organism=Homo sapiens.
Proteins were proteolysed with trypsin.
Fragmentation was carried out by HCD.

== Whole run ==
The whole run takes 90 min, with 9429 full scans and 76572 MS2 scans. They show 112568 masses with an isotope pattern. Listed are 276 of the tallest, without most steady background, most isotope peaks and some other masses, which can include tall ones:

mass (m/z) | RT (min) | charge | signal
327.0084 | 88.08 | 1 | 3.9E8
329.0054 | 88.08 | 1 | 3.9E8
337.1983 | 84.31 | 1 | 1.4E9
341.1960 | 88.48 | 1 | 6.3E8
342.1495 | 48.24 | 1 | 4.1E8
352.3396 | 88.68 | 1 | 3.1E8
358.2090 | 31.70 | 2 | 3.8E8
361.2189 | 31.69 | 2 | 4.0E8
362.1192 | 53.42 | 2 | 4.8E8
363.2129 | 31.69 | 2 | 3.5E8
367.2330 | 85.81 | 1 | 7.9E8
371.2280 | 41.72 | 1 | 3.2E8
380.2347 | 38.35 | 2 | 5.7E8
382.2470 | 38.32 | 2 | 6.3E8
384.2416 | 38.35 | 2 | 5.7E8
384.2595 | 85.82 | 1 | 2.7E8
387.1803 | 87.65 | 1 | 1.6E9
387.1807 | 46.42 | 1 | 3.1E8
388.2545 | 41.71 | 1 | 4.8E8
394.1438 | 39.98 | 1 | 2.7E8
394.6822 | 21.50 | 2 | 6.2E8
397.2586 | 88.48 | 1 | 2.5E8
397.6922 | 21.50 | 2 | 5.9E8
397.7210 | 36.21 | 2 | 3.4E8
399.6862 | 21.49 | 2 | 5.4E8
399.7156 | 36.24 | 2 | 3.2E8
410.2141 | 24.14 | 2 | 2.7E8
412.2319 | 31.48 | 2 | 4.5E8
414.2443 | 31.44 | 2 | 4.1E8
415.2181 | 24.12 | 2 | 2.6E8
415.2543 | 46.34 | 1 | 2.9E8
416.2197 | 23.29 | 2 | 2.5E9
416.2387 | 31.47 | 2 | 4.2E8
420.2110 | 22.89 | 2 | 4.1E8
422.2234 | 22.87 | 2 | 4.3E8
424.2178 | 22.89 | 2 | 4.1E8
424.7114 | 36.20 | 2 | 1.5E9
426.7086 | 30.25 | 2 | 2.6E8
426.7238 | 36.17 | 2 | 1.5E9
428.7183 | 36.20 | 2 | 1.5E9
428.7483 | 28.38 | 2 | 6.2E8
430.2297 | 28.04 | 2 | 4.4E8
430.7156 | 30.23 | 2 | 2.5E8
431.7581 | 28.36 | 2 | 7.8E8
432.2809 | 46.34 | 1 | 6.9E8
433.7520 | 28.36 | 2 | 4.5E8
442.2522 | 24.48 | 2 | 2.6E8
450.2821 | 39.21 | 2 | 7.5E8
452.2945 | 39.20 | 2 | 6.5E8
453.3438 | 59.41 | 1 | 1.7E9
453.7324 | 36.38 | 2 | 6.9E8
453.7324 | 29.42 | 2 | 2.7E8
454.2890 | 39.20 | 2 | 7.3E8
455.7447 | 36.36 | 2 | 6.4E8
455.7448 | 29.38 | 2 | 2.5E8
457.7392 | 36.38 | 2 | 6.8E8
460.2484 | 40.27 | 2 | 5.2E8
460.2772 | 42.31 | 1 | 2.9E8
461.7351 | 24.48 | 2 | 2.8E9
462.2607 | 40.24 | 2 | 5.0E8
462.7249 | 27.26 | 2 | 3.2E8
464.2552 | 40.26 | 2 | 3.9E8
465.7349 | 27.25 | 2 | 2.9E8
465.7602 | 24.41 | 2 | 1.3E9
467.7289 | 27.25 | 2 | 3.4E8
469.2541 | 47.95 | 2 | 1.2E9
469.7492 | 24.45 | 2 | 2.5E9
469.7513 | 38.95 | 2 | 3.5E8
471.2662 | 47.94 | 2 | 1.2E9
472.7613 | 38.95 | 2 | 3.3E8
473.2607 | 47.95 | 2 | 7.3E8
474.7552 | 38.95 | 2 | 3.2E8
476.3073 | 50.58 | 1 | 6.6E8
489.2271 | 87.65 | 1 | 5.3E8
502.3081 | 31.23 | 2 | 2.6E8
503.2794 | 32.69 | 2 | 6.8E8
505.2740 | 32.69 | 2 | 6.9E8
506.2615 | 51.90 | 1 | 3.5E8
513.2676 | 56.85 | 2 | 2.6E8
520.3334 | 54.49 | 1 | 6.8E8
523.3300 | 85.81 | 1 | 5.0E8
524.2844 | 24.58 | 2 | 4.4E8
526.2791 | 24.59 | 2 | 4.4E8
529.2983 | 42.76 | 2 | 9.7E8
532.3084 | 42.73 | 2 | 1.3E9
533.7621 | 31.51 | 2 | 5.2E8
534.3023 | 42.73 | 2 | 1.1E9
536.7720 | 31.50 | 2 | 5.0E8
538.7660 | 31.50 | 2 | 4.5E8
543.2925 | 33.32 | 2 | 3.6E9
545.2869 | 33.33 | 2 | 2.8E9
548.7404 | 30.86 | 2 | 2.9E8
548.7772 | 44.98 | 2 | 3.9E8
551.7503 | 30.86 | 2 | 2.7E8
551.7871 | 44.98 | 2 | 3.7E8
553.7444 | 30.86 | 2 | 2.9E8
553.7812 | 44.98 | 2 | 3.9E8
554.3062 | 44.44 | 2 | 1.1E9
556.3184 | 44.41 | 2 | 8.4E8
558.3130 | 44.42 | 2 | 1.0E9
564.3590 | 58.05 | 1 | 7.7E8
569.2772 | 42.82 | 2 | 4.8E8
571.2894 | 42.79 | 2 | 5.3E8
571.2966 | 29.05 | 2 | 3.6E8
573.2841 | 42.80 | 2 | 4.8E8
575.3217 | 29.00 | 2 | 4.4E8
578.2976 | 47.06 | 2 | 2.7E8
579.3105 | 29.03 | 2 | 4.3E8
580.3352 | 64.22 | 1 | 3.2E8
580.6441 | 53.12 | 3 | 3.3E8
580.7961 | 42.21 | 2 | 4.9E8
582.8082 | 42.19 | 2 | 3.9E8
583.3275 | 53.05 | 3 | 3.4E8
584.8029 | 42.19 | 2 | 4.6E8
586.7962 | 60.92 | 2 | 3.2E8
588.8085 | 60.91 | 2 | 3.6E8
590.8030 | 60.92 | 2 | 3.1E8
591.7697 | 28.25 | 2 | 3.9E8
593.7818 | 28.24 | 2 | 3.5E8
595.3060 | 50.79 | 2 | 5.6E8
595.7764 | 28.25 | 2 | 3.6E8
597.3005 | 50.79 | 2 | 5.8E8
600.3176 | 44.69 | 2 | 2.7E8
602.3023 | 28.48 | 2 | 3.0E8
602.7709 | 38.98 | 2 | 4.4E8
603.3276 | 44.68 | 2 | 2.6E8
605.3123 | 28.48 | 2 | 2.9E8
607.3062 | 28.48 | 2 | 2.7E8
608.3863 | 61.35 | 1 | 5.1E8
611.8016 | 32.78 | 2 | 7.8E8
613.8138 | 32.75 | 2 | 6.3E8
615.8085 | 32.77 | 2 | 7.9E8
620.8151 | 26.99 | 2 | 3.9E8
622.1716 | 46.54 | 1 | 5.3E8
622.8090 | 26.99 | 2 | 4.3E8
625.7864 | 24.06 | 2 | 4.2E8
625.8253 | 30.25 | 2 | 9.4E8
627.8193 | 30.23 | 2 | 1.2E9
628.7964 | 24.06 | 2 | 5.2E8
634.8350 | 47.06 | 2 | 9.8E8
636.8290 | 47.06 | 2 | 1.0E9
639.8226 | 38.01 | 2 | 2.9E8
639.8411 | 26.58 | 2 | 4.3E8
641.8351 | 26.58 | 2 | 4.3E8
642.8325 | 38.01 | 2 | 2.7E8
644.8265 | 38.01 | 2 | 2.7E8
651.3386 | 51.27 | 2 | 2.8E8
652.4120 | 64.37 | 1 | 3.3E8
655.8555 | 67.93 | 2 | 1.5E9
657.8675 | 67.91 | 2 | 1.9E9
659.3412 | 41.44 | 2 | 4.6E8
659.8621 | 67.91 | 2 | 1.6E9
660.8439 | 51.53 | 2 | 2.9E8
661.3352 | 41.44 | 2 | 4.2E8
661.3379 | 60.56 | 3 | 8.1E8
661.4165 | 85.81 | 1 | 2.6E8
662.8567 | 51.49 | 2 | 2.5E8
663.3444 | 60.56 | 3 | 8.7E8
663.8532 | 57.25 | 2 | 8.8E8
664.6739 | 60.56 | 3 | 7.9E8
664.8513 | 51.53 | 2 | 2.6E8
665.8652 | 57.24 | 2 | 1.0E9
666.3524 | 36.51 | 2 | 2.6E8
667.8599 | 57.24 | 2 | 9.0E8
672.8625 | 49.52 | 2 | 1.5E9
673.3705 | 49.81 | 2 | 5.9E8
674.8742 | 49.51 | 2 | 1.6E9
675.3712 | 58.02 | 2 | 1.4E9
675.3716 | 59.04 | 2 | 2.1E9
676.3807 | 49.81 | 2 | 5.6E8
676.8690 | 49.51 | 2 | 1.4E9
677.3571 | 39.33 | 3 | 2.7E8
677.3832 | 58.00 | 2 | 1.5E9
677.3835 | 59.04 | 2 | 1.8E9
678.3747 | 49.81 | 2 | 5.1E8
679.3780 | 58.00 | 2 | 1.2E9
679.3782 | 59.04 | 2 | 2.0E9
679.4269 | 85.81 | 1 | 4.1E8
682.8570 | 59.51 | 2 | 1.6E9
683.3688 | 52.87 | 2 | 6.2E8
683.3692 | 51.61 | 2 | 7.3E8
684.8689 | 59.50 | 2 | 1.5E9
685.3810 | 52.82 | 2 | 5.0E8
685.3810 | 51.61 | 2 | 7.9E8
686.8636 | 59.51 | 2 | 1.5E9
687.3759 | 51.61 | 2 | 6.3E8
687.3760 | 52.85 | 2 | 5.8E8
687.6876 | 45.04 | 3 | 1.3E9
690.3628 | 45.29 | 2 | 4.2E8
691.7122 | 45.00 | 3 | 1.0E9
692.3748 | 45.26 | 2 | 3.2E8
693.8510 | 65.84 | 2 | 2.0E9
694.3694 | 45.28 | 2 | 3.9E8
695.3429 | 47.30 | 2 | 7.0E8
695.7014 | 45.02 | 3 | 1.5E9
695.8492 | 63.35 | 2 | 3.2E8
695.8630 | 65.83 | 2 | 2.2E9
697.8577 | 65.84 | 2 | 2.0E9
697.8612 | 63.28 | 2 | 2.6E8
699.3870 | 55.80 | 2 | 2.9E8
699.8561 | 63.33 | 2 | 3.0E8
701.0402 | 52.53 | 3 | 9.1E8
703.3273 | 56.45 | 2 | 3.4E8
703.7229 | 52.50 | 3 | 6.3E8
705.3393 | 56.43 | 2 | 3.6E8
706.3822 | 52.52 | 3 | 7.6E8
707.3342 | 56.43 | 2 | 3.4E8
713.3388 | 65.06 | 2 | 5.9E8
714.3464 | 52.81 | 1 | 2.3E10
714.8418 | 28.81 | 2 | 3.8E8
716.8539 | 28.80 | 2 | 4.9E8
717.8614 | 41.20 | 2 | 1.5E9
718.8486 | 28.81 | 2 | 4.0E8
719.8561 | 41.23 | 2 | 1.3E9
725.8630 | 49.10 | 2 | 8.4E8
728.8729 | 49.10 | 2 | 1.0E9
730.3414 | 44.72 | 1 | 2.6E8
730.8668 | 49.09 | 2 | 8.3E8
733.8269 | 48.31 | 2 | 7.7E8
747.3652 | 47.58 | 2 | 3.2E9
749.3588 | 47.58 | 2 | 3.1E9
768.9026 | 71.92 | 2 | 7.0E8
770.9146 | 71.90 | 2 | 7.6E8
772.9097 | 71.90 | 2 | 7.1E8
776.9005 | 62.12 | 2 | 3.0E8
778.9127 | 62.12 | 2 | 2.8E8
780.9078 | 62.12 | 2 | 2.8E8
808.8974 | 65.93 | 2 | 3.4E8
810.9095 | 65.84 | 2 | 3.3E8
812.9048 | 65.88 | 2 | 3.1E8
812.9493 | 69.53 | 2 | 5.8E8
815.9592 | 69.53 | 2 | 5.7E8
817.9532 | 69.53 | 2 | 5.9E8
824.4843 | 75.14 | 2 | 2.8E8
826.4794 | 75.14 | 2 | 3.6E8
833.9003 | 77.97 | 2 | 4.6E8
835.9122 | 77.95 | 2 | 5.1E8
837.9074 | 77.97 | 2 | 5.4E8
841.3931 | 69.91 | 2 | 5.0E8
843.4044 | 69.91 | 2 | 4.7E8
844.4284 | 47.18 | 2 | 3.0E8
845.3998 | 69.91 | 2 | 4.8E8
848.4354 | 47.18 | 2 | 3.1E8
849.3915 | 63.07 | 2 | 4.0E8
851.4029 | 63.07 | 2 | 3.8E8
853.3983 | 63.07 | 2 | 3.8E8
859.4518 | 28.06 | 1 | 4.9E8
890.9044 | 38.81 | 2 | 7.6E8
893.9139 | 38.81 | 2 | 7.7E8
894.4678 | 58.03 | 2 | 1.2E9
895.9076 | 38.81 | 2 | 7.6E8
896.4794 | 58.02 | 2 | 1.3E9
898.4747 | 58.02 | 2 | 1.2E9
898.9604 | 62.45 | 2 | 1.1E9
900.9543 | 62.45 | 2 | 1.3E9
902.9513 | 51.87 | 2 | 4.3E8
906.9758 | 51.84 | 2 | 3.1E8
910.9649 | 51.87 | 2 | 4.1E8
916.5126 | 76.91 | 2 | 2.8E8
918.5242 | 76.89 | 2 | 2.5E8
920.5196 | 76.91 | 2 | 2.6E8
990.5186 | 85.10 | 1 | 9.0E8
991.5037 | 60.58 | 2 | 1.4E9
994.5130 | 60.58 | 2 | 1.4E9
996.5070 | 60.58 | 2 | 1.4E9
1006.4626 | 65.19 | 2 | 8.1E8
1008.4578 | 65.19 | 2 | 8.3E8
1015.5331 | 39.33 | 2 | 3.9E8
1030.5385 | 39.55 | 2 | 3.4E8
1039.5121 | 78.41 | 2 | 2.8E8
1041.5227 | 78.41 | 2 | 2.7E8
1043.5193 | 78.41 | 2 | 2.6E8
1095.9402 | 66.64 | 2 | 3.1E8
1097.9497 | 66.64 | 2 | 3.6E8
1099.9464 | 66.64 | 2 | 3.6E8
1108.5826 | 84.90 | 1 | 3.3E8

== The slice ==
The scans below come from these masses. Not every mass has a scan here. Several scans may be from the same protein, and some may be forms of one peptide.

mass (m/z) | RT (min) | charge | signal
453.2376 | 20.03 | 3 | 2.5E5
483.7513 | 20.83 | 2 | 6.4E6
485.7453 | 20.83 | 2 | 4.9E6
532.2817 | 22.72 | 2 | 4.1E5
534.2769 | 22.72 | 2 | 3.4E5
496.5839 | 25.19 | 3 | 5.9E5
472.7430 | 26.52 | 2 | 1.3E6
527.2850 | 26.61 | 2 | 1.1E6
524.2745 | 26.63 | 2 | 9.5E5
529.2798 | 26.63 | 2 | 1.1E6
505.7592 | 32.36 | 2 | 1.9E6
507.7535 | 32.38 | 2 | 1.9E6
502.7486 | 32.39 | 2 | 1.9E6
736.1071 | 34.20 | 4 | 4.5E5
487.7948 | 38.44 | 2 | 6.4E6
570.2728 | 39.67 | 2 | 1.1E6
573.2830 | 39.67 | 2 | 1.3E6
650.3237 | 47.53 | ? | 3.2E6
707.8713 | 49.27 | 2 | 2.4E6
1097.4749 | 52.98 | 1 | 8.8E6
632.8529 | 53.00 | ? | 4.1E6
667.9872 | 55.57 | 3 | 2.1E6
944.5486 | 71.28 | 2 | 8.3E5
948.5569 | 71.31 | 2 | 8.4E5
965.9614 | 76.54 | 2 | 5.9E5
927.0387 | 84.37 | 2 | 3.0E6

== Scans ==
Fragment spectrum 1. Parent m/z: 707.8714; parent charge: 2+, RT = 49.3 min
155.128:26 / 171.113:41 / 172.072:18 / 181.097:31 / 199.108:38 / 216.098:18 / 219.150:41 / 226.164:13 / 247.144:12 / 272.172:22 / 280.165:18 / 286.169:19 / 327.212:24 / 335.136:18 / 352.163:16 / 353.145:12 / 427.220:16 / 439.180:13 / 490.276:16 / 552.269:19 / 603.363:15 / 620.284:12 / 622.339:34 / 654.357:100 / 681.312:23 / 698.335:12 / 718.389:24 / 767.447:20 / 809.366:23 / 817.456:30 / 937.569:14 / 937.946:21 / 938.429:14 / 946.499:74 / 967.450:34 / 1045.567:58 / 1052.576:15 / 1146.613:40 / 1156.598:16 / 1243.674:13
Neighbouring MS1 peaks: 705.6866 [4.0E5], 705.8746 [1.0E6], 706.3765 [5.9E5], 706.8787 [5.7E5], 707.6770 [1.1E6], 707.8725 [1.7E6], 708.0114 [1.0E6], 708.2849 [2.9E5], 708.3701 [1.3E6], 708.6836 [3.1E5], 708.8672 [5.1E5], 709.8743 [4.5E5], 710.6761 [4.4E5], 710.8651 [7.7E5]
Call: GNPTVEVDLYTAK[Label:13C(6)15N(2)] (0.99)
Protein: Gamma-enolase (ENO2, P09104)
Annotated peaks: [(946.499, "y8"), (1045.567, "y9"), (171.113, "int PT-CO"), (1146.613, "y10"), (199.108, "int PT"), (622.339, "y11^2+"), (181.097, "int PT-H2O"), (817.456, "y7"), (155.128, "y1"), (718.389, "y6"), (327.212, "y3"), (172.072, "b2"), (352.163, "b4-H2O"), (490.276, "y4"), (427.220, "int PTVE"), (603.363, "y5"), (226.164, "y2"), (1243.674, "y11"), (353.145, "b4-NH3")]

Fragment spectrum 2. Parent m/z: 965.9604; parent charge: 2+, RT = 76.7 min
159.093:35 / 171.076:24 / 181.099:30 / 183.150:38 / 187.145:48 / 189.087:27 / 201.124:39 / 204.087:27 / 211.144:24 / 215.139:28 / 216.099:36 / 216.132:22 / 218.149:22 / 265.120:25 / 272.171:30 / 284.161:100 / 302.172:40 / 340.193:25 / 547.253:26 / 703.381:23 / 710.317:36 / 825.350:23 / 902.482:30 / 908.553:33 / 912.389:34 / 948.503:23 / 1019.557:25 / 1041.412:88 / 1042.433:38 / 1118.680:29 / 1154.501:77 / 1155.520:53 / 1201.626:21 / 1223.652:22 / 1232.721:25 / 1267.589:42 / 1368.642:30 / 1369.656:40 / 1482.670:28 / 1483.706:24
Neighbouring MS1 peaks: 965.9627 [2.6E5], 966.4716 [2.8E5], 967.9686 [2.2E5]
Call: STLFNTLLESDYC[+125.0477]TAK (0.90)
Protein: Nitric oxide-associated protein 1 (NOA1, Q8NC60)
Annotated peaks: [(284.161, "b3-H2O"), (1041.412, "y8"), (1154.501, "y9"), (187.145, "int TL-CO"), (1267.589, "y10"), (1369.656, "y11 isotope"), (302.172, "b3"), (201.124, "y2-NH3"), (216.099, "int NT"), (710.317, "y5"), (912.389, "y7"), (1368.642, "y11"), (215.139, "int TL"), (1482.670, "y12"), (189.087, "b2"), (547.253, "y4"), (1019.557, "b9"), (171.076, "b2-H2O"), (825.350, "y6"), (218.149, "y2")]

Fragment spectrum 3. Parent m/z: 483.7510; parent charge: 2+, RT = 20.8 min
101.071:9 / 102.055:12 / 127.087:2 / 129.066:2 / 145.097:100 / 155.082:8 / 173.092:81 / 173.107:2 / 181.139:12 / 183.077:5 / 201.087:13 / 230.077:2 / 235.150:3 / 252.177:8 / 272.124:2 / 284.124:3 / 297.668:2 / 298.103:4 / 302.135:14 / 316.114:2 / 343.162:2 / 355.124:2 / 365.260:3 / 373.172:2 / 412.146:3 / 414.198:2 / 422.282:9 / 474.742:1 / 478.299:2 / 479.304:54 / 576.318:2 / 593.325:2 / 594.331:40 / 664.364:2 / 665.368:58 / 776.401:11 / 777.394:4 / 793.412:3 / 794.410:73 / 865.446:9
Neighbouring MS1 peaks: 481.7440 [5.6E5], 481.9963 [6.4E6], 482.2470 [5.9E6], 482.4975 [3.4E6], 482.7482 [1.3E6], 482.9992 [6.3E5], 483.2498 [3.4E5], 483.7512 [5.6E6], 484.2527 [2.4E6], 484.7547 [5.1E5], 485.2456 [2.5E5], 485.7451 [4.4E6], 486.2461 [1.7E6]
Call: TAEADGGLAR[Label:13C(6)] (0.99)
Protein: Nitric oxide-associated protein 1 (NOA1, Q8NC60)
Annotated peaks: [(145.097, "a2"), (173.092, "b2"), (794.410, "y8"), (665.368, "y7"), (479.304, "y5"), (594.331, "y6"), (302.135, "b3"), (201.087, "int AE"), (102.055, "immonium E"), (181.139, "y1"), (776.401, "y8-H2O"), (865.446, "y9"), (422.282, "y4"), (155.082, "b2-H2O"), (252.177, "y2"), (183.077, "int AE-H2O"), (298.103, "int EAD-H2O"), (284.124, "b3-H2O"), (365.260, "y3"), (235.150, "y2-NH3"), (576.318, "y6-H2O"), (297.668, "y6^2+"), (272.124, "int AEA"), (373.172, "b4"), (230.077, "int DGG"), (343.162, "int DGGL"), (316.114, "int EAD"), (474.742, "p-H2O^2+")]

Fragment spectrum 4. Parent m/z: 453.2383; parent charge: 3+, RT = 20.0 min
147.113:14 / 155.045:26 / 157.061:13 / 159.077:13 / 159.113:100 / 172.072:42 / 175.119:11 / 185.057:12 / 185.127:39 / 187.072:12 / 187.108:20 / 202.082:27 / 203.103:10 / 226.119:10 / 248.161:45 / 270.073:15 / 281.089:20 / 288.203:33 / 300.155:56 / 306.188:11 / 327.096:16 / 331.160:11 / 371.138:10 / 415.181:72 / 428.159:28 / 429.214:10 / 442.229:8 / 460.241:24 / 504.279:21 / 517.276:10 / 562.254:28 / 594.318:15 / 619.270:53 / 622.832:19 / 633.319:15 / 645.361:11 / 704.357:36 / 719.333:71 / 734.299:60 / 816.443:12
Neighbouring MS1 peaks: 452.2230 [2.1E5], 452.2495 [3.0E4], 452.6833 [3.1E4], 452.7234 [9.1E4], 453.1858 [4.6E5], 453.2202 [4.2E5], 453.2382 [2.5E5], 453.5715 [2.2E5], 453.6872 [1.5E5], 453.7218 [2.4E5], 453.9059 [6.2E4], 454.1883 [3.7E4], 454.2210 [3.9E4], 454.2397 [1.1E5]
Call: [Acetyl]-AGEK[GG]VEKPDTK (0.50); alternatively [Acetyl]-AGEKVEK[GG]PDTK (0.30)
Protein: Large ribosomal subunit protein eL6 (RPL6, Q02878), if the peptide is right
Annotated peaks, assuming the first: [(248.161, "y2"), (460.241, "y4"), (622.832, "y10^2+"), (594.318, "y9^2+"), (147.113, "y1"), (816.443, "y7"), (442.229, "y4-H2O")]

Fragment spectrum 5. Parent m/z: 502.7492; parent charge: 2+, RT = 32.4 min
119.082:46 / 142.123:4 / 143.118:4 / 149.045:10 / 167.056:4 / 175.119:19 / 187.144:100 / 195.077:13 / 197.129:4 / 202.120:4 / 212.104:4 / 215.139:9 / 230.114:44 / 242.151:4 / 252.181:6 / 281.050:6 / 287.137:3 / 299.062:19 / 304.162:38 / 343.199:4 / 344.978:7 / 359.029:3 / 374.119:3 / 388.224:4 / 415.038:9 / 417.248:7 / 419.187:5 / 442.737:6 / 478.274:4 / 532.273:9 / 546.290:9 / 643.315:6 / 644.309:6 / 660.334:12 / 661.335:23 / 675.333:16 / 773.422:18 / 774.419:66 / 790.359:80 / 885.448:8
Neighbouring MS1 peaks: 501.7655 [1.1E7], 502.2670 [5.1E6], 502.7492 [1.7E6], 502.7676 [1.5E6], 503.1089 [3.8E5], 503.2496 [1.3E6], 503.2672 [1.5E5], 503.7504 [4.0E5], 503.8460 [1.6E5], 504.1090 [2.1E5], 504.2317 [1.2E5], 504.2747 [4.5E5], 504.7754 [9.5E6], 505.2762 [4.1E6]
Call: TIDEELER (0.99)
Protein: Thioredoxin-related transmembrane protein 2 (TMX2, Q9Y320)
Annotated peaks: [(187.144, "a2"), (790.359, "y6"), (304.162, "y2"), (175.119, "y1"), (675.333, "y5"), (215.139, "b2"), (546.290, "y4"), (417.248, "y3"), (197.129, "b2-H2O"), (374.119, "int DEE"), (287.137, "y2-NH3")]
Probably co-isolated: TQLQLDER/2 at m/z 501.77, with b2 230.114, b3 343.199, y3 419.187, y4 532.273, y5 660.334, y6 773.422

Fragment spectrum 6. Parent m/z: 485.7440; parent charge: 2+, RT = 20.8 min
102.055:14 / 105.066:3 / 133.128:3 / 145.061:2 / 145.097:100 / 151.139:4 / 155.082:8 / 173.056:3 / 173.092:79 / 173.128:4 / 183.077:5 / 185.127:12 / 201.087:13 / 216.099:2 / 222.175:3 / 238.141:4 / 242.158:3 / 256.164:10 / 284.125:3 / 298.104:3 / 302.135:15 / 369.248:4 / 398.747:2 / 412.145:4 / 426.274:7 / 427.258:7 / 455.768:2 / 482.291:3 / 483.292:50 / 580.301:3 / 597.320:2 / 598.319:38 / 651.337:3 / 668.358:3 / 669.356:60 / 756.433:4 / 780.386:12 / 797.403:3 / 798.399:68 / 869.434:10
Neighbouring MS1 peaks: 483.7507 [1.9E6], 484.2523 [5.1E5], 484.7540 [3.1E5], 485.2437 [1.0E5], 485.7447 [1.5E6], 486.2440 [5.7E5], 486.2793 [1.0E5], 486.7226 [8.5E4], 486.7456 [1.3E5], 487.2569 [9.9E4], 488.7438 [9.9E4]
Relative to scan 3, this peptide measures about 3.99 Da heavier. Recurring here: scan 3's b2 and b3. Shifted by that mass: that scan's y1 to 185.127, y2 to 256.164, y3 to 369.248, y4 to 426.274, y5 to 483.292.
Call: TAEADGGLAR[Label:13C(6)15N(4)] (0.99)
Protein: Nitric oxide-associated protein 1 (NOA1, Q8NC60)
Annotated peaks: [(145.097, "a2"), (173.092, "b2"), (798.399, "y8"), (669.356, "y7"), (483.292, "y5"), (598.319, "y6"), (302.135, "b3"), (102.055, "immonium E"), (201.087, "int AE"), (185.127, "y1"), (780.386, "y8-H2O"), (869.434, "y9"), (256.164, "y2"), (155.082, "b2-H2O"), (426.274, "y4"), (183.077, "int AE-H2O"), (369.248, "y3"), (284.125, "b3-H2O"), (173.056, "int DG"), (145.061, "int DG-CO")]

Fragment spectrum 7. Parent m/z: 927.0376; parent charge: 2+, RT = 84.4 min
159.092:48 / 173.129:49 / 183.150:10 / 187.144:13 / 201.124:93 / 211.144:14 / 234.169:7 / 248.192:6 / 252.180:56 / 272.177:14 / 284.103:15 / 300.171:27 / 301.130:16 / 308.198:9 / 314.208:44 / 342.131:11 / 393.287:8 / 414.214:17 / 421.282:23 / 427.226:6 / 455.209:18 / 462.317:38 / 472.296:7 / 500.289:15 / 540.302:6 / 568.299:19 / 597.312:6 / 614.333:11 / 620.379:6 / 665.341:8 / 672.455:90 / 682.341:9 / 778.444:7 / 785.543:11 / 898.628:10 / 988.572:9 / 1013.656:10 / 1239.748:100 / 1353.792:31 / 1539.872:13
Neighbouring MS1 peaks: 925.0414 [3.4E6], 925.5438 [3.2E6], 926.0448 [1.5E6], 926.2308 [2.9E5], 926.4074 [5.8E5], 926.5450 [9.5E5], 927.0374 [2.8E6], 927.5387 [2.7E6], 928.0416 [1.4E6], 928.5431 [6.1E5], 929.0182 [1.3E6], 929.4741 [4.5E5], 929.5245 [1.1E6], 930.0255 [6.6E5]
Call: TVLWNPEDLIPLPIPK[Label:13C(6)15N(2)] (0.99)
Protein: Zinc finger CCCH domain-containing protein 4 (ZC3H4, Q9UPT8)
Annotated peaks: [(1239.748, "y11"), (201.124, "b2"), (672.455, "y6"), (252.180, "y2"), (173.129, "a2"), (159.092, "immonium W"), (314.208, "b3"), (462.317, "y4"), (1353.792, "y12"), (300.171, "int LW"), (421.282, "int IPLP"), (568.299, "int PEDLI"), (414.214, "int LWN"), (301.130, "int WN"), (500.289, "b4"), (272.177, "int LW-CO"), (211.144, "int IP"), (1539.872, "y13"), (785.543, "y7"), (614.333, "b5"), (342.131, "int PED"), (1013.656, "y9"), (183.150, "int IP-CO"), (898.628, "y8"), (308.198, "int PLP"), (234.169, "y2-H2O"), (472.296, "a4"), (597.312, "b5-NH3"), (620.379, "y11^2+")]

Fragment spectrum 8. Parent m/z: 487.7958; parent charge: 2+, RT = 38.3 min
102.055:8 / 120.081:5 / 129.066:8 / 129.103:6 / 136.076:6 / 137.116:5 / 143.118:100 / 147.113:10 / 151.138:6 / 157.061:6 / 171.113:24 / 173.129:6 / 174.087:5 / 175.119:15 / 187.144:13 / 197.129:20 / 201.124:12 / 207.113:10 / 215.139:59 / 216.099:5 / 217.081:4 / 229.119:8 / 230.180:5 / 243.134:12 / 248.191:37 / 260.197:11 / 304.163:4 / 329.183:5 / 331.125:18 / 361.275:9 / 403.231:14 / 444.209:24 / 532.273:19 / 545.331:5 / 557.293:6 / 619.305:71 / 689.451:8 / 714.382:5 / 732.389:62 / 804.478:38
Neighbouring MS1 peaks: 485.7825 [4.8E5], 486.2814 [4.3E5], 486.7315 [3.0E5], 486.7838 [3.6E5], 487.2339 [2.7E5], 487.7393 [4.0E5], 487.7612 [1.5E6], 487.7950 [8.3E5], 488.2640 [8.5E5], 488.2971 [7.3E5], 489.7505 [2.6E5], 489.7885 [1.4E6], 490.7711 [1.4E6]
Call: AVDSQILPK[Label:2H(4)] (0.99)
Protein: Large ribosomal subunit protein eL6 (RPL6, Q02878)
Annotated peaks: [(143.118, "a2"), (804.478, "y7"), (248.191, "y2"), (444.209, "int DSQI"), (171.113, "b2"), (331.125, "int DSQ"), (361.275, "y3"), (689.451, "y6"), (151.138, "y1"), (329.183, "int SQI"), (230.180, "y2-H2O")]

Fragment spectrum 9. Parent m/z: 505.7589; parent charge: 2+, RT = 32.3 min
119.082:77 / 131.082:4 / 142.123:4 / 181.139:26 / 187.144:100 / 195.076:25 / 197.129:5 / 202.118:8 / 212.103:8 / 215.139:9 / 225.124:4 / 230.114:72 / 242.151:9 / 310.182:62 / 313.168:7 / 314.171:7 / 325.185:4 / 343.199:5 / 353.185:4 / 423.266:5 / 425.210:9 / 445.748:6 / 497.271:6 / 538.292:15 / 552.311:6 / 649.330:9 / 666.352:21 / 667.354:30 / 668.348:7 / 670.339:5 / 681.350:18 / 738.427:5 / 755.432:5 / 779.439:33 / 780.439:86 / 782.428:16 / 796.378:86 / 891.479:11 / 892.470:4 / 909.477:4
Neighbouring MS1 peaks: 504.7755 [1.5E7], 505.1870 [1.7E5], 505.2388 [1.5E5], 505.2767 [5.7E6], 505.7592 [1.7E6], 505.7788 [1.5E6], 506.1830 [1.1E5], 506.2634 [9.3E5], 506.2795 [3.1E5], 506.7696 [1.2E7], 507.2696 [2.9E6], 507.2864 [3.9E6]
Relative to scan 5, this peptide measures about 6.02 Da heavier. Shared peaks include that scan's b2. Shifted by that mass: that scan's y1 to 181.139, y2 to 310.182, y3 to 423.266, y4 to 552.311, y5 to 681.350.
Call: TIDEELER[Label:13C(6)] (0.99)
Protein: Thioredoxin-related transmembrane protein 2 (TMX2, Q9Y320)
Annotated peaks: [(187.144, "a2"), (796.378, "y6"), (310.182, "y2"), (181.139, "y1"), (681.350, "y5"), (215.139, "b2"), (552.311, "y4"), (423.266, "y3"), (197.129, "b2-H2O")]

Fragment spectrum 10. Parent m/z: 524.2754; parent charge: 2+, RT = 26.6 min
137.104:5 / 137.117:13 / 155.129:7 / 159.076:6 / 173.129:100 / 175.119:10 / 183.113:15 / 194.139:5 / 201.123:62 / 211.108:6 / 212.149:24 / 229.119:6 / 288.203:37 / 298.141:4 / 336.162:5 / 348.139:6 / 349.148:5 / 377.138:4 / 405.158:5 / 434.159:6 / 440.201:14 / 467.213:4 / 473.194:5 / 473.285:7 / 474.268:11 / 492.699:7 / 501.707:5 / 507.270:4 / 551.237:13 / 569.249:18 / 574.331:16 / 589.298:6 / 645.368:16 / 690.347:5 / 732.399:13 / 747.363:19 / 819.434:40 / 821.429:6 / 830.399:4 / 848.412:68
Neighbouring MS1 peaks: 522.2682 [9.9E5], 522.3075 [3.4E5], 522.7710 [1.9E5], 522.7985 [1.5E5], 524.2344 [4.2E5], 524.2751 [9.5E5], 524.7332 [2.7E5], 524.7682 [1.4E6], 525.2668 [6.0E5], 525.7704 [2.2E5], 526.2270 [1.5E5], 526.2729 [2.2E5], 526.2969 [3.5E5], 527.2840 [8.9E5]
Call: EVSSATNALR (0.99)
Protein: U1 small nuclear ribonucleoprotein A (SNRPA, P09012)
Annotated peaks: [(201.123, "a2"), (819.434, "y8"), (288.203, "y2"), (645.368, "y6"), (574.331, "y5"), (732.399, "y7"), (175.119, "y1"), (473.285, "y4"), (229.119, "b2"), (211.108, "b2-H2O"), (298.141, "b3-H2O")]

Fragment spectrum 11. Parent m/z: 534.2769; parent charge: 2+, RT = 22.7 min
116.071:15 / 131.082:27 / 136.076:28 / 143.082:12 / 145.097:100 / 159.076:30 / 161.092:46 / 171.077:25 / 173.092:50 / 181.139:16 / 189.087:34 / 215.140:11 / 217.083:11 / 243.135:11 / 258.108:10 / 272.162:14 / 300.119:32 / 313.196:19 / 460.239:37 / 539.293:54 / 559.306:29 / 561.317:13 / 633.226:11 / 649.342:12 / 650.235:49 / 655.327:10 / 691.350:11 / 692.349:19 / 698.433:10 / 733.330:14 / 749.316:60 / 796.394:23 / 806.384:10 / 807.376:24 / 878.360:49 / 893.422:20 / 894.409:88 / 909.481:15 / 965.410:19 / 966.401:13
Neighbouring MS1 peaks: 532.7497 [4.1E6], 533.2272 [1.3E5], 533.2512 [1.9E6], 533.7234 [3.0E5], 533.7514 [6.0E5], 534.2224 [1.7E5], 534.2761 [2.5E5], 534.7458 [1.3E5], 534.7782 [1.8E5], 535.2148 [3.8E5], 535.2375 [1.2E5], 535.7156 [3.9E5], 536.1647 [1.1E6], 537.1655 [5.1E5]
Call: SALEQPETGK[Label:13C(6)15N(2)] (0.65)
Protein: Zinc finger CCCH domain-containing protein 4 (ZC3H4, Q9UPT8), if the peptide is right
Annotated peaks: [(539.293, "y5"), (159.076, "b2"), (131.082, "a2"), (796.394, "y7"), (313.196, "y3"), (909.481, "y8"), (272.162, "b3"), (649.342, "y6-H2O")]

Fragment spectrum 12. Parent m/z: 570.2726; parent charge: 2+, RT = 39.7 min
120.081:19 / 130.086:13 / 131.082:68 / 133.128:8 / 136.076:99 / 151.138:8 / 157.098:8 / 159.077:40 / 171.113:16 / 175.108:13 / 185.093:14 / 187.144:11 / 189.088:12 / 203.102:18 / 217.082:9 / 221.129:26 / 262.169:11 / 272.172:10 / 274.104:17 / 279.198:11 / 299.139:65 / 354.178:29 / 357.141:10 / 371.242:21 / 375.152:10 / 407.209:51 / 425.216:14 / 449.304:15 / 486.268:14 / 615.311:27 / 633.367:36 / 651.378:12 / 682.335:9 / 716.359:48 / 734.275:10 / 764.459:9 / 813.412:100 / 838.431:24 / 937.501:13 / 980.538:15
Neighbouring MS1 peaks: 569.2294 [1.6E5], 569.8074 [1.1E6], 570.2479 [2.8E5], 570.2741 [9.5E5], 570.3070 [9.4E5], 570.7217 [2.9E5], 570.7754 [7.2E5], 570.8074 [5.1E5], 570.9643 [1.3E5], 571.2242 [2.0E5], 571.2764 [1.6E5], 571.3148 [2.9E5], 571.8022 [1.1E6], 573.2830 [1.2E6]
Call: YYPTEDVPR (0.99)
Protein: Large ribosomal subunit protein eL6 (RPL6, Q02878)
Annotated peaks: [(813.412, "y7"), (136.076, "immonium Y"), (299.139, "a2"), (407.209, "y7^2+"), (716.359, "y6"), (615.311, "y5"), (371.242, "y3"), (486.268, "y4"), (272.172, "y2")]

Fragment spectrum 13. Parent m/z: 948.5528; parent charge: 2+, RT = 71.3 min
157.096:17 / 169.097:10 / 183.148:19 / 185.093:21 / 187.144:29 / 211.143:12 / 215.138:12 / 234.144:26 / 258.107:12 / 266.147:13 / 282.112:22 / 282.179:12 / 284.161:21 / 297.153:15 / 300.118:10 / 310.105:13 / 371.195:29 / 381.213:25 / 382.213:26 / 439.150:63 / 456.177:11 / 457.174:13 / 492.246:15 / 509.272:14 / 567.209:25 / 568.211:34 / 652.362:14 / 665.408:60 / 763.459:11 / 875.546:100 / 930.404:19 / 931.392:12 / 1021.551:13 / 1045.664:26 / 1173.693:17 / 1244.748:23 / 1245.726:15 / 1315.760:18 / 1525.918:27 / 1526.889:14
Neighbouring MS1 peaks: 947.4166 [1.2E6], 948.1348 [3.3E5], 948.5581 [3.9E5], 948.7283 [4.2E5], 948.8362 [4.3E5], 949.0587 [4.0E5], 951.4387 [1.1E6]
Call: SPVSPLAAQGIPLPAQLTK[Label:13C(6)15N(2)] (0.99)
Protein: BTB/POZ domain-containing protein KCTD15 (KCTD15, Q96SI1)
Annotated peaks: [(875.546, "y8"), (665.408, "y6"), (371.195, "b4"), (187.144, "int LT-CO"), (1525.918, "y15"), (1045.664, "y10"), (381.213, "int PVSP"), (1244.748, "y12"), (185.093, "b2"), (284.161, "b3"), (183.148, "int PL-CO"), (1315.760, "y13"), (1173.693, "y11"), (157.096, "a2"), (297.153, "int PAQ"), (652.362, "b7"), (266.147, "b3-H2O"), (1021.551, "b11"), (282.179, "int PLA"), (215.138, "int LT"), (211.143, "int PL"), (763.459, "y15^2+"), (169.097, "int PA")]

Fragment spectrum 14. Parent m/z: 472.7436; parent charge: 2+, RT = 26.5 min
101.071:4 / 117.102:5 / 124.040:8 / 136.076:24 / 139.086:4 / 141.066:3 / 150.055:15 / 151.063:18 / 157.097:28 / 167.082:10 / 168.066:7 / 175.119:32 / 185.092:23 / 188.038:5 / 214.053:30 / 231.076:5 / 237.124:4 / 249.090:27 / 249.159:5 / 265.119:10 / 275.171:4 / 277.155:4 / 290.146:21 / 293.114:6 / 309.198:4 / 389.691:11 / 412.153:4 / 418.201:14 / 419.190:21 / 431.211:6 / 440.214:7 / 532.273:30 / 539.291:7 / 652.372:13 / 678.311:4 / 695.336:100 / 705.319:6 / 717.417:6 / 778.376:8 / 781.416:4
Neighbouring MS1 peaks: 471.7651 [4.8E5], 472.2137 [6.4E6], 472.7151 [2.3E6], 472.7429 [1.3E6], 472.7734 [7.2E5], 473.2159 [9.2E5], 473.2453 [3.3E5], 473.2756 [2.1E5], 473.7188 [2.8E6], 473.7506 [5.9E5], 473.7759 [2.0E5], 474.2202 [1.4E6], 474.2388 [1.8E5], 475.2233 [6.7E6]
Call: YEITEQR[Label:13C(6)] (0.80)
Protein: Large ribosomal subunit protein eL6 (RPL6, Q02878), if the peptide is right
Annotated peaks: [(136.076, "immonium Y"), (652.372, "y5"), (265.119, "a2"), (539.291, "y4"), (293.114, "b2"), (781.416, "y6"), (101.071, "immonium Q"), (309.198, "y2")]

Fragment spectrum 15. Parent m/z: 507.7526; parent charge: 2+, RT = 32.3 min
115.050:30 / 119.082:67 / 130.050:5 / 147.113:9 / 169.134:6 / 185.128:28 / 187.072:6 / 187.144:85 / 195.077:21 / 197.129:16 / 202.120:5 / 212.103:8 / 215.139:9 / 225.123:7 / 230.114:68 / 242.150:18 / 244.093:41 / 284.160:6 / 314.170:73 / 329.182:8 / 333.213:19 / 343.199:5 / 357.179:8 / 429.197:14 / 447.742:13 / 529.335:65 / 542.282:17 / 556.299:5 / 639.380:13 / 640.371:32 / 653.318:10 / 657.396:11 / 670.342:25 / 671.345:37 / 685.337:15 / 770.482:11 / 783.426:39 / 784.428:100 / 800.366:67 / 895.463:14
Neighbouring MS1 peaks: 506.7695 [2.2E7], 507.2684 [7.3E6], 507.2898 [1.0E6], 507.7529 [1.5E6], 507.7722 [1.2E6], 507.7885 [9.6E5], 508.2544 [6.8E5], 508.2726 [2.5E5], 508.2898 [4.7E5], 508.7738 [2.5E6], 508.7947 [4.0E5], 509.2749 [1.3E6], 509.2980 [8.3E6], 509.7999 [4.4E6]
Against scan 5, this peptide measures about 10.01 Da heavier. Shared peaks include that scan's b2. Shifted by that mass: that scan's y1 to 185.128, y2 to 314.170, y4 to 556.299, y5 to 685.337, y6 to 800.366.
Call: TIDEELER[Label:13C(6)15N(4)] (0.99)
Protein: Thioredoxin-related transmembrane protein 2 (TMX2, Q9Y320)
Annotated peaks: [(187.144, "a2"), (314.170, "y2"), (800.366, "y6"), (185.128, "y1"), (197.129, "b2-H2O"), (685.337, "y5"), (215.139, "b2"), (556.299, "y4")]

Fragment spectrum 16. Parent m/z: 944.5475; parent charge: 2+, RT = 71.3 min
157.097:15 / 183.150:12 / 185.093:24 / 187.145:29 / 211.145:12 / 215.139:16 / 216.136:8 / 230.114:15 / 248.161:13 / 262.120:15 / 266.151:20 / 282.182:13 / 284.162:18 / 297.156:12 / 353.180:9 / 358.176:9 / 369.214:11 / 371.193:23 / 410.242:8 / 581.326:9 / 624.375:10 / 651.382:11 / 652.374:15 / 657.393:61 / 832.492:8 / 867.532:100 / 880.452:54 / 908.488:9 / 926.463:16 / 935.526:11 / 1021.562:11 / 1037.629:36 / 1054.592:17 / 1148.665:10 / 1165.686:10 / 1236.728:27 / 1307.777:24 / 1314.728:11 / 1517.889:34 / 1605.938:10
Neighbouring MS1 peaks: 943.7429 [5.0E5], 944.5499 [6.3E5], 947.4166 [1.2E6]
Relative to scan 13, this peptide measures about 8.01 Da lighter. The peaks in common include that scan's b2, b3, b4, b7 and b11. Moved by the same mass: scan 13's y6 to 657.393, y8 to 867.532, y11 to 1165.686, y12 to 1236.728, y13 to 1307.777.
Call: SPVSPLAAQGIPLPAQLTK (0.99)
Protein: BTB/POZ domain-containing protein KCTD15 (KCTD15, Q96SI1)
Annotated peaks: [(867.532, "y8"), (657.393, "y6"), (1037.629, "y10"), (1517.889, "y15"), (187.145, "int LT-CO"), (1236.728, "y12"), (1307.777, "y13"), (185.093, "b2"), (371.193, "b4"), (266.151, "b3-H2O"), (284.162, "b3"), (215.139, "int LT"), (157.097, "a2"), (652.374, "b7"), (282.182, "int PLA"), (248.161, "y2"), (297.156, "int PAQ"), (183.150, "int PL-CO"), (211.145, "int PL"), (1021.562, "b11"), (935.526, "p-H2O^2+"), (369.214, "int SPLA"), (1165.686, "y11"), (624.375, "a7"), (1148.665, "y11-NH3"), (353.180, "b4-H2O"), (581.326, "b6"), (908.488, "b10"), (410.242, "int LPAQ")]

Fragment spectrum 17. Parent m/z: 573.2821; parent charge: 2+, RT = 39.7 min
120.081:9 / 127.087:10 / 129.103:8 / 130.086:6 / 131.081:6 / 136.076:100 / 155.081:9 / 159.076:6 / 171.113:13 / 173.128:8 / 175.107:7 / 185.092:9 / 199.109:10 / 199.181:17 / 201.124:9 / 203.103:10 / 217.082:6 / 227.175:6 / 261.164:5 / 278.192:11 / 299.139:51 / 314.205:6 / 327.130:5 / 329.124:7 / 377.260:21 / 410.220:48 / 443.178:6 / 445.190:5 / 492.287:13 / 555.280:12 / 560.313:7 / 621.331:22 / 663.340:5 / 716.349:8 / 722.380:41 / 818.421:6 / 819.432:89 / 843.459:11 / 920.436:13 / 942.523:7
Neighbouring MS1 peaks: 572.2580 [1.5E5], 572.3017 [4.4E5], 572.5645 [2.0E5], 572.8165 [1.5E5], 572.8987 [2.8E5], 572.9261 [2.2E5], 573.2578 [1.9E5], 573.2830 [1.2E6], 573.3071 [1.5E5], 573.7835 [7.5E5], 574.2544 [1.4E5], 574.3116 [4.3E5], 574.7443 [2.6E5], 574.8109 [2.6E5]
Compared with scan 12, this peptide measures about 6.02 Da heavier. Moved by the same mass: that scan's y2 to 278.192, y3 to 377.260, y4 to 492.287, y5 to 621.331, y6 to 722.380.
Call: YYPTEDVPR[Label:13C(6)] (0.99)
Protein: Large ribosomal subunit protein eL6 (RPL6, Q02878)
Annotated peaks: [(136.076, "immonium Y"), (819.432, "y7"), (299.139, "a2"), (410.220, "y7^2+"), (722.380, "y6"), (621.331, "y5"), (377.260, "y3"), (492.287, "y4"), (171.113, "int PT-CO"), (278.192, "y2"), (199.109, "int PT"), (443.178, "int PTED"), (261.164, "y2-NH3")]

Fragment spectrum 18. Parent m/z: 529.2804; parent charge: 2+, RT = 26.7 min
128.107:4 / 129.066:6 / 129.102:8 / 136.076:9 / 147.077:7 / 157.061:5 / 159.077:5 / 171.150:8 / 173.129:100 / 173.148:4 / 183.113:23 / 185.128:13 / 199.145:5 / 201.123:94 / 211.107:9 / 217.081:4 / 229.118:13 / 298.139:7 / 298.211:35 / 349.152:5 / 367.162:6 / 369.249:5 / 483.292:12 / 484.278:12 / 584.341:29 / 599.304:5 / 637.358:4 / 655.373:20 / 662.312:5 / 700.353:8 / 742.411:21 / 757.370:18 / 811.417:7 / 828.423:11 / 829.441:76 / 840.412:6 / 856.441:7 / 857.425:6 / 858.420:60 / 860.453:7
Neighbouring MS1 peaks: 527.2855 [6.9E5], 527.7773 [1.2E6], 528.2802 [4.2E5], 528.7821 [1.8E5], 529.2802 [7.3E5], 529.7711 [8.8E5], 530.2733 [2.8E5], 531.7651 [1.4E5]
Relative to scan 10, the neutral mass is about 10.01 Da heavier. Recurring here: that scan's b2. Moved by the same mass: scan 10's y1 to 185.128, y2 to 298.211, y4 to 483.292, y5 to 584.341, y6 to 655.373.
Call: EVSSATNALR[Label:13C(6)15N(4)] (0.99)
Protein: U1 small nuclear ribonucleoprotein A (SNRPA, P09012)
Annotated peaks: [(201.123, "a2"), (829.441, "y8"), (298.211, "y2"), (584.341, "y5"), (742.411, "y7"), (655.373, "y6"), (185.128, "y1"), (229.118, "b2"), (483.292, "y4"), (211.107, "b2-H2O"), (298.139, "b3-H2O"), (159.077, "int SA"), (369.249, "y3")]

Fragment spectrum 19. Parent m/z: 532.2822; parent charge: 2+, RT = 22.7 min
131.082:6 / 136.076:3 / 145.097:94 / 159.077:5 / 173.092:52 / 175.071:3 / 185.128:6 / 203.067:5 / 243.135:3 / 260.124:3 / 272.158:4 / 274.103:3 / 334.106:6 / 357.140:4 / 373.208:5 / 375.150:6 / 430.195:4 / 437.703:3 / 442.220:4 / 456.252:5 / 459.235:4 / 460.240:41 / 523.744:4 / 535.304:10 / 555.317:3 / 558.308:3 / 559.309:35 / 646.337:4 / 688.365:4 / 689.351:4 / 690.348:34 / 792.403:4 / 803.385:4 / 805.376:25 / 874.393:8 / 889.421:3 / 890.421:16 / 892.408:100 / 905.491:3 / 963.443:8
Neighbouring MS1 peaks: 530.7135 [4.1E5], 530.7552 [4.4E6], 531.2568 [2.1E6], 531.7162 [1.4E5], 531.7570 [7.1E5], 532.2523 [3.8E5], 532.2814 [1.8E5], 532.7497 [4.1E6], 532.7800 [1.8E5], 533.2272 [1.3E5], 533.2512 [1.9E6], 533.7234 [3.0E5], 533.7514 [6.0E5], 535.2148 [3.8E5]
Call: no confident match

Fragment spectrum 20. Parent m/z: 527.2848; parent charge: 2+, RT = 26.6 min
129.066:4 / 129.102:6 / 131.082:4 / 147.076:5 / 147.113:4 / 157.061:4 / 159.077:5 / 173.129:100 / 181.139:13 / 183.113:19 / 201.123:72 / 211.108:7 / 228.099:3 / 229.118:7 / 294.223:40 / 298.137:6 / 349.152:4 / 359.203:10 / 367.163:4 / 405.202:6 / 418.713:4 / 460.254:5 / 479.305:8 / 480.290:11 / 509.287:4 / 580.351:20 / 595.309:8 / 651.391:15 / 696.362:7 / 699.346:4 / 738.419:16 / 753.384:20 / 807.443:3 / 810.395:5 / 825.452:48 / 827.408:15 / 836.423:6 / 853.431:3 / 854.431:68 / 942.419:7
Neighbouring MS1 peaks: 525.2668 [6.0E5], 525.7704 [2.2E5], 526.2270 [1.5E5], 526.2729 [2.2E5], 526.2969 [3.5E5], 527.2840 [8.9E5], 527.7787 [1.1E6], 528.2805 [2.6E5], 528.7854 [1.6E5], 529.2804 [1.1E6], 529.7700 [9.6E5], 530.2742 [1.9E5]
Relative to scan 10, this peptide measures about 6.02 Da heavier. Shared peaks include that scan's b2. Moved by the same mass: scan 10's y1 to 181.139, y2 to 294.223, y4 to 479.305, y5 to 580.351, y6 to 651.391.
Call: EVSSATNALR[Label:13C(6)] (0.99)
Protein: U1 small nuclear ribonucleoprotein A (SNRPA, P09012)
Annotated peaks: [(201.123, "a2"), (825.452, "y8"), (294.223, "y2"), (580.351, "y5"), (738.419, "y7"), (651.391, "y6"), (181.139, "y1"), (479.305, "y4"), (211.108, "b2-H2O"), (229.118, "b2"), (298.137, "b3-H2O"), (159.077, "int SA"), (131.082, "int SA-CO"), (807.443, "y8-H2O")]

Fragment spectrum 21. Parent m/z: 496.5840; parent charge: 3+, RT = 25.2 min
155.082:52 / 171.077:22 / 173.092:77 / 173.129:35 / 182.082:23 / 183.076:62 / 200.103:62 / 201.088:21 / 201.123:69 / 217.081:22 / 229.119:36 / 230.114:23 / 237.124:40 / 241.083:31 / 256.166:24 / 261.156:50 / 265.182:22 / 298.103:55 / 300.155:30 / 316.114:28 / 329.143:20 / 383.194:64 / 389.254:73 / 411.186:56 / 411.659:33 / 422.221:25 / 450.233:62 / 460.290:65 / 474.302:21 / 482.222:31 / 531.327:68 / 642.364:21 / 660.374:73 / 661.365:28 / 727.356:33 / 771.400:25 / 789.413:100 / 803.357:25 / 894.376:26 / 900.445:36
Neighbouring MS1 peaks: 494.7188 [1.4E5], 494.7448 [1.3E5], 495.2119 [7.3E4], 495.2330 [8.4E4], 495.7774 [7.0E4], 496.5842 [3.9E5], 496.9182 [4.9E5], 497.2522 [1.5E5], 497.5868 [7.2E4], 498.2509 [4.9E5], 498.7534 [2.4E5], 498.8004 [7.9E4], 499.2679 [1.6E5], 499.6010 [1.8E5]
Call: EADLAAQEEAAK[GG]K (0.98)
Protein: Large ribosomal subunit protein uL11m (MRPL11, Q9Y3B7)
Annotated peaks: [(789.413, "y6"), (173.092, "a2"), (660.374, "y5"), (389.254, "y2"), (201.123, "int DL-CO"), (531.327, "y4"), (460.290, "y3"), (183.076, "b2-H2O"), (450.233, "y7-H2O^2+"), (200.103, "int AQ"), (411.186, "b4-H2O"), (298.103, "b3-H2O"), (900.445, "y7-NH3"), (229.119, "int DL"), (482.222, "b5-H2O"), (300.155, "int ADL"), (316.114, "b3"), (771.400, "y6-H2O"), (256.166, "int LAA"), (201.088, "b2"), (642.364, "y5-H2O")]

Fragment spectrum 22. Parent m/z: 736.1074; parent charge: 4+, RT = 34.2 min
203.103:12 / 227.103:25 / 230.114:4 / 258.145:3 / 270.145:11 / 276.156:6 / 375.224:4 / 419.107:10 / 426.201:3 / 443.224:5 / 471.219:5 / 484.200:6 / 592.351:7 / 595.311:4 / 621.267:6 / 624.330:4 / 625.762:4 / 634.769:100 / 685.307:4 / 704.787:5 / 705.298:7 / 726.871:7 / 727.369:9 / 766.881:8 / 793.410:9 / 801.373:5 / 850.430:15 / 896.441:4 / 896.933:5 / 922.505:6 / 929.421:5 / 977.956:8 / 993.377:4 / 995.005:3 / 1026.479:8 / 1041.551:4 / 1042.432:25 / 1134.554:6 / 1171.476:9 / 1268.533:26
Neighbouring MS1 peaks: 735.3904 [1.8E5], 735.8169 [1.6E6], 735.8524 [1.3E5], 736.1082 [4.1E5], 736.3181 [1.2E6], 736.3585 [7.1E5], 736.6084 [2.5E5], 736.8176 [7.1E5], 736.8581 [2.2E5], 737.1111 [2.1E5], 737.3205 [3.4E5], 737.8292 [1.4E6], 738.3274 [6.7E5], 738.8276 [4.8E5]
Call: AGDNIPEEQPVASTPTTVSDGENK[GG]KDK (0.25); alternatively AGDNIPEEQPVASTPTTVSDGENKK[GG]DK (0.25); alternatively AGDNIPEEQPVASTPTTVSDGENKKDK[GG] (0.10)
Protein: Thioredoxin-related transmembrane protein 2 (TMX2, Q9Y320), if the peptide is right
Annotated peaks, assuming the first: [(766.881, "y13^2+"), (1134.554, "y9"), (471.219, "b5"), (443.224, "a5"), (896.441, "y16^2+")]

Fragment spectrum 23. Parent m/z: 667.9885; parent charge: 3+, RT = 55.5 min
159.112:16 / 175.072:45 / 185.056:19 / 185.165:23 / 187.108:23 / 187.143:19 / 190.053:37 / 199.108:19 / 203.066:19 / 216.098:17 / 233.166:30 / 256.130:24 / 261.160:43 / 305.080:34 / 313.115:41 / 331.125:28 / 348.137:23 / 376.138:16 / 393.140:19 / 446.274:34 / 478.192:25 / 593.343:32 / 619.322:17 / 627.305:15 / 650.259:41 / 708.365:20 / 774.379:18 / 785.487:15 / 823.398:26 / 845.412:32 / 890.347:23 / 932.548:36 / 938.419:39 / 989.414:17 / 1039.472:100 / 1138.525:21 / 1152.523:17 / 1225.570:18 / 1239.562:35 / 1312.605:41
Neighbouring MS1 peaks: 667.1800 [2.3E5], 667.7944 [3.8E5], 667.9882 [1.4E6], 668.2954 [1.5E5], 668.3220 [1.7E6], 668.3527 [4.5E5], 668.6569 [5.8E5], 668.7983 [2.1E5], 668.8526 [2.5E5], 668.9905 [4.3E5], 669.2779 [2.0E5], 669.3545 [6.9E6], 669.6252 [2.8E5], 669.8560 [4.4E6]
Call: DSQFLVSSVTDDDFGK[GG]K (0.98)
Protein: NF-X1-type zinc finger protein NFXL1 (NFXL1, Q6ZNB6)
Annotated peaks: [(1039.472, "y8"), (175.072, "a2"), (261.160, "int FL"), (313.115, "b3-H2O"), (1312.605, "y11"), (938.419, "y7"), (446.274, "y3"), (593.343, "y4"), (233.166, "int FL-CO"), (331.125, "b3"), (823.398, "y6"), (478.192, "b4"), (187.108, "int VS"), (1138.525, "y9"), (708.365, "y5"), (203.066, "b2"), (185.056, "b2-H2O"), (1225.570, "y10"), (216.098, "int SQ"), (159.112, "int VS-CO")]

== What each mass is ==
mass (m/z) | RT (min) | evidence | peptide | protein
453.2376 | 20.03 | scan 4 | [Acetyl]-AGEK[GG]VEKPDTK (uncertain) | RPL6, if the peptide is right
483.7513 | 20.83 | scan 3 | TAEADGGLAR[Label:13C(6)] | NOA1
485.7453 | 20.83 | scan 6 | TAEADGGLAR[Label:13C(6)15N(4)] | NOA1
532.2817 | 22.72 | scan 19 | not assigned | -
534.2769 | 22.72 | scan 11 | SALEQPETGK[Label:13C(6)15N(2)] (uncertain) | ZC3H4, if the peptide is right
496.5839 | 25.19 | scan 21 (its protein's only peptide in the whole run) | EADLAAQEEAAK[GG]K | MRPL11 (rests on one peptide)
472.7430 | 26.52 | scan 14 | YEITEQR[Label:13C(6)] (uncertain) | RPL6, if the peptide is right
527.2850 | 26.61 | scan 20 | EVSSATNALR[Label:13C(6)] | SNRPA
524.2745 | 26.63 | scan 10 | EVSSATNALR | SNRPA
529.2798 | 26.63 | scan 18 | EVSSATNALR[Label:13C(6)15N(4)] | SNRPA
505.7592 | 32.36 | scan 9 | TIDEELER[Label:13C(6)] | TMX2
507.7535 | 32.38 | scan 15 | TIDEELER[Label:13C(6)15N(4)] | TMX2
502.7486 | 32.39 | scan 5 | TIDEELER | TMX2
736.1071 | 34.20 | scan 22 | AGDNIPEEQPVASTPTTVSDGENK[GG]KDK (only a guess) | TMX2, if the peptide is right
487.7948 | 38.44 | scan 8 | AVDSQILPK[Label:2H(4)] | RPL6
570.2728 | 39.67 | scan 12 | YYPTEDVPR | RPL6
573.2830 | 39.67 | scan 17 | YYPTEDVPR[Label:13C(6)] | RPL6
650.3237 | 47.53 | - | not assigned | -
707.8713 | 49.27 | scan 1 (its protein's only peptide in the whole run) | GNPTVEVDLYTAK[Label:13C(6)15N(2)] | ENO2 (rests on one peptide)
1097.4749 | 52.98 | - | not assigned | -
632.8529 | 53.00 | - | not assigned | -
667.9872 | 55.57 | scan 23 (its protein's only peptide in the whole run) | DSQFLVSSVTDDDFGK[GG]K | NFXL1 (rests on one peptide)
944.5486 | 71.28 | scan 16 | SPVSPLAAQGIPLPAQLTK | KCTD15
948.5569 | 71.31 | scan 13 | SPVSPLAAQGIPLPAQLTK[Label:13C(6)15N(2)] | KCTD15
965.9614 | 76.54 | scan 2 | STLFNTLLESDYC[+125.0477]TAK | NOA1
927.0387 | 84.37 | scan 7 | TVLWNPEDLIPLPIPK[Label:13C(6)15N(2)] | ZC3H4

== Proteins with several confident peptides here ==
- Scans 2, 3 and 6: 2 peptides of Nitric oxide-associated protein 1 (NOA1, Q8NC60). These scans cover residues 167-176 and 352-367 of its 698 residues.
- Scans 8, 12 and 17: 2 peptides of Large ribosomal subunit protein eL6 (RPL6, Q02878). These scans cover residues 115-123 and 252-260 of its 288 residues. Scans 4 and 14 may belong here too.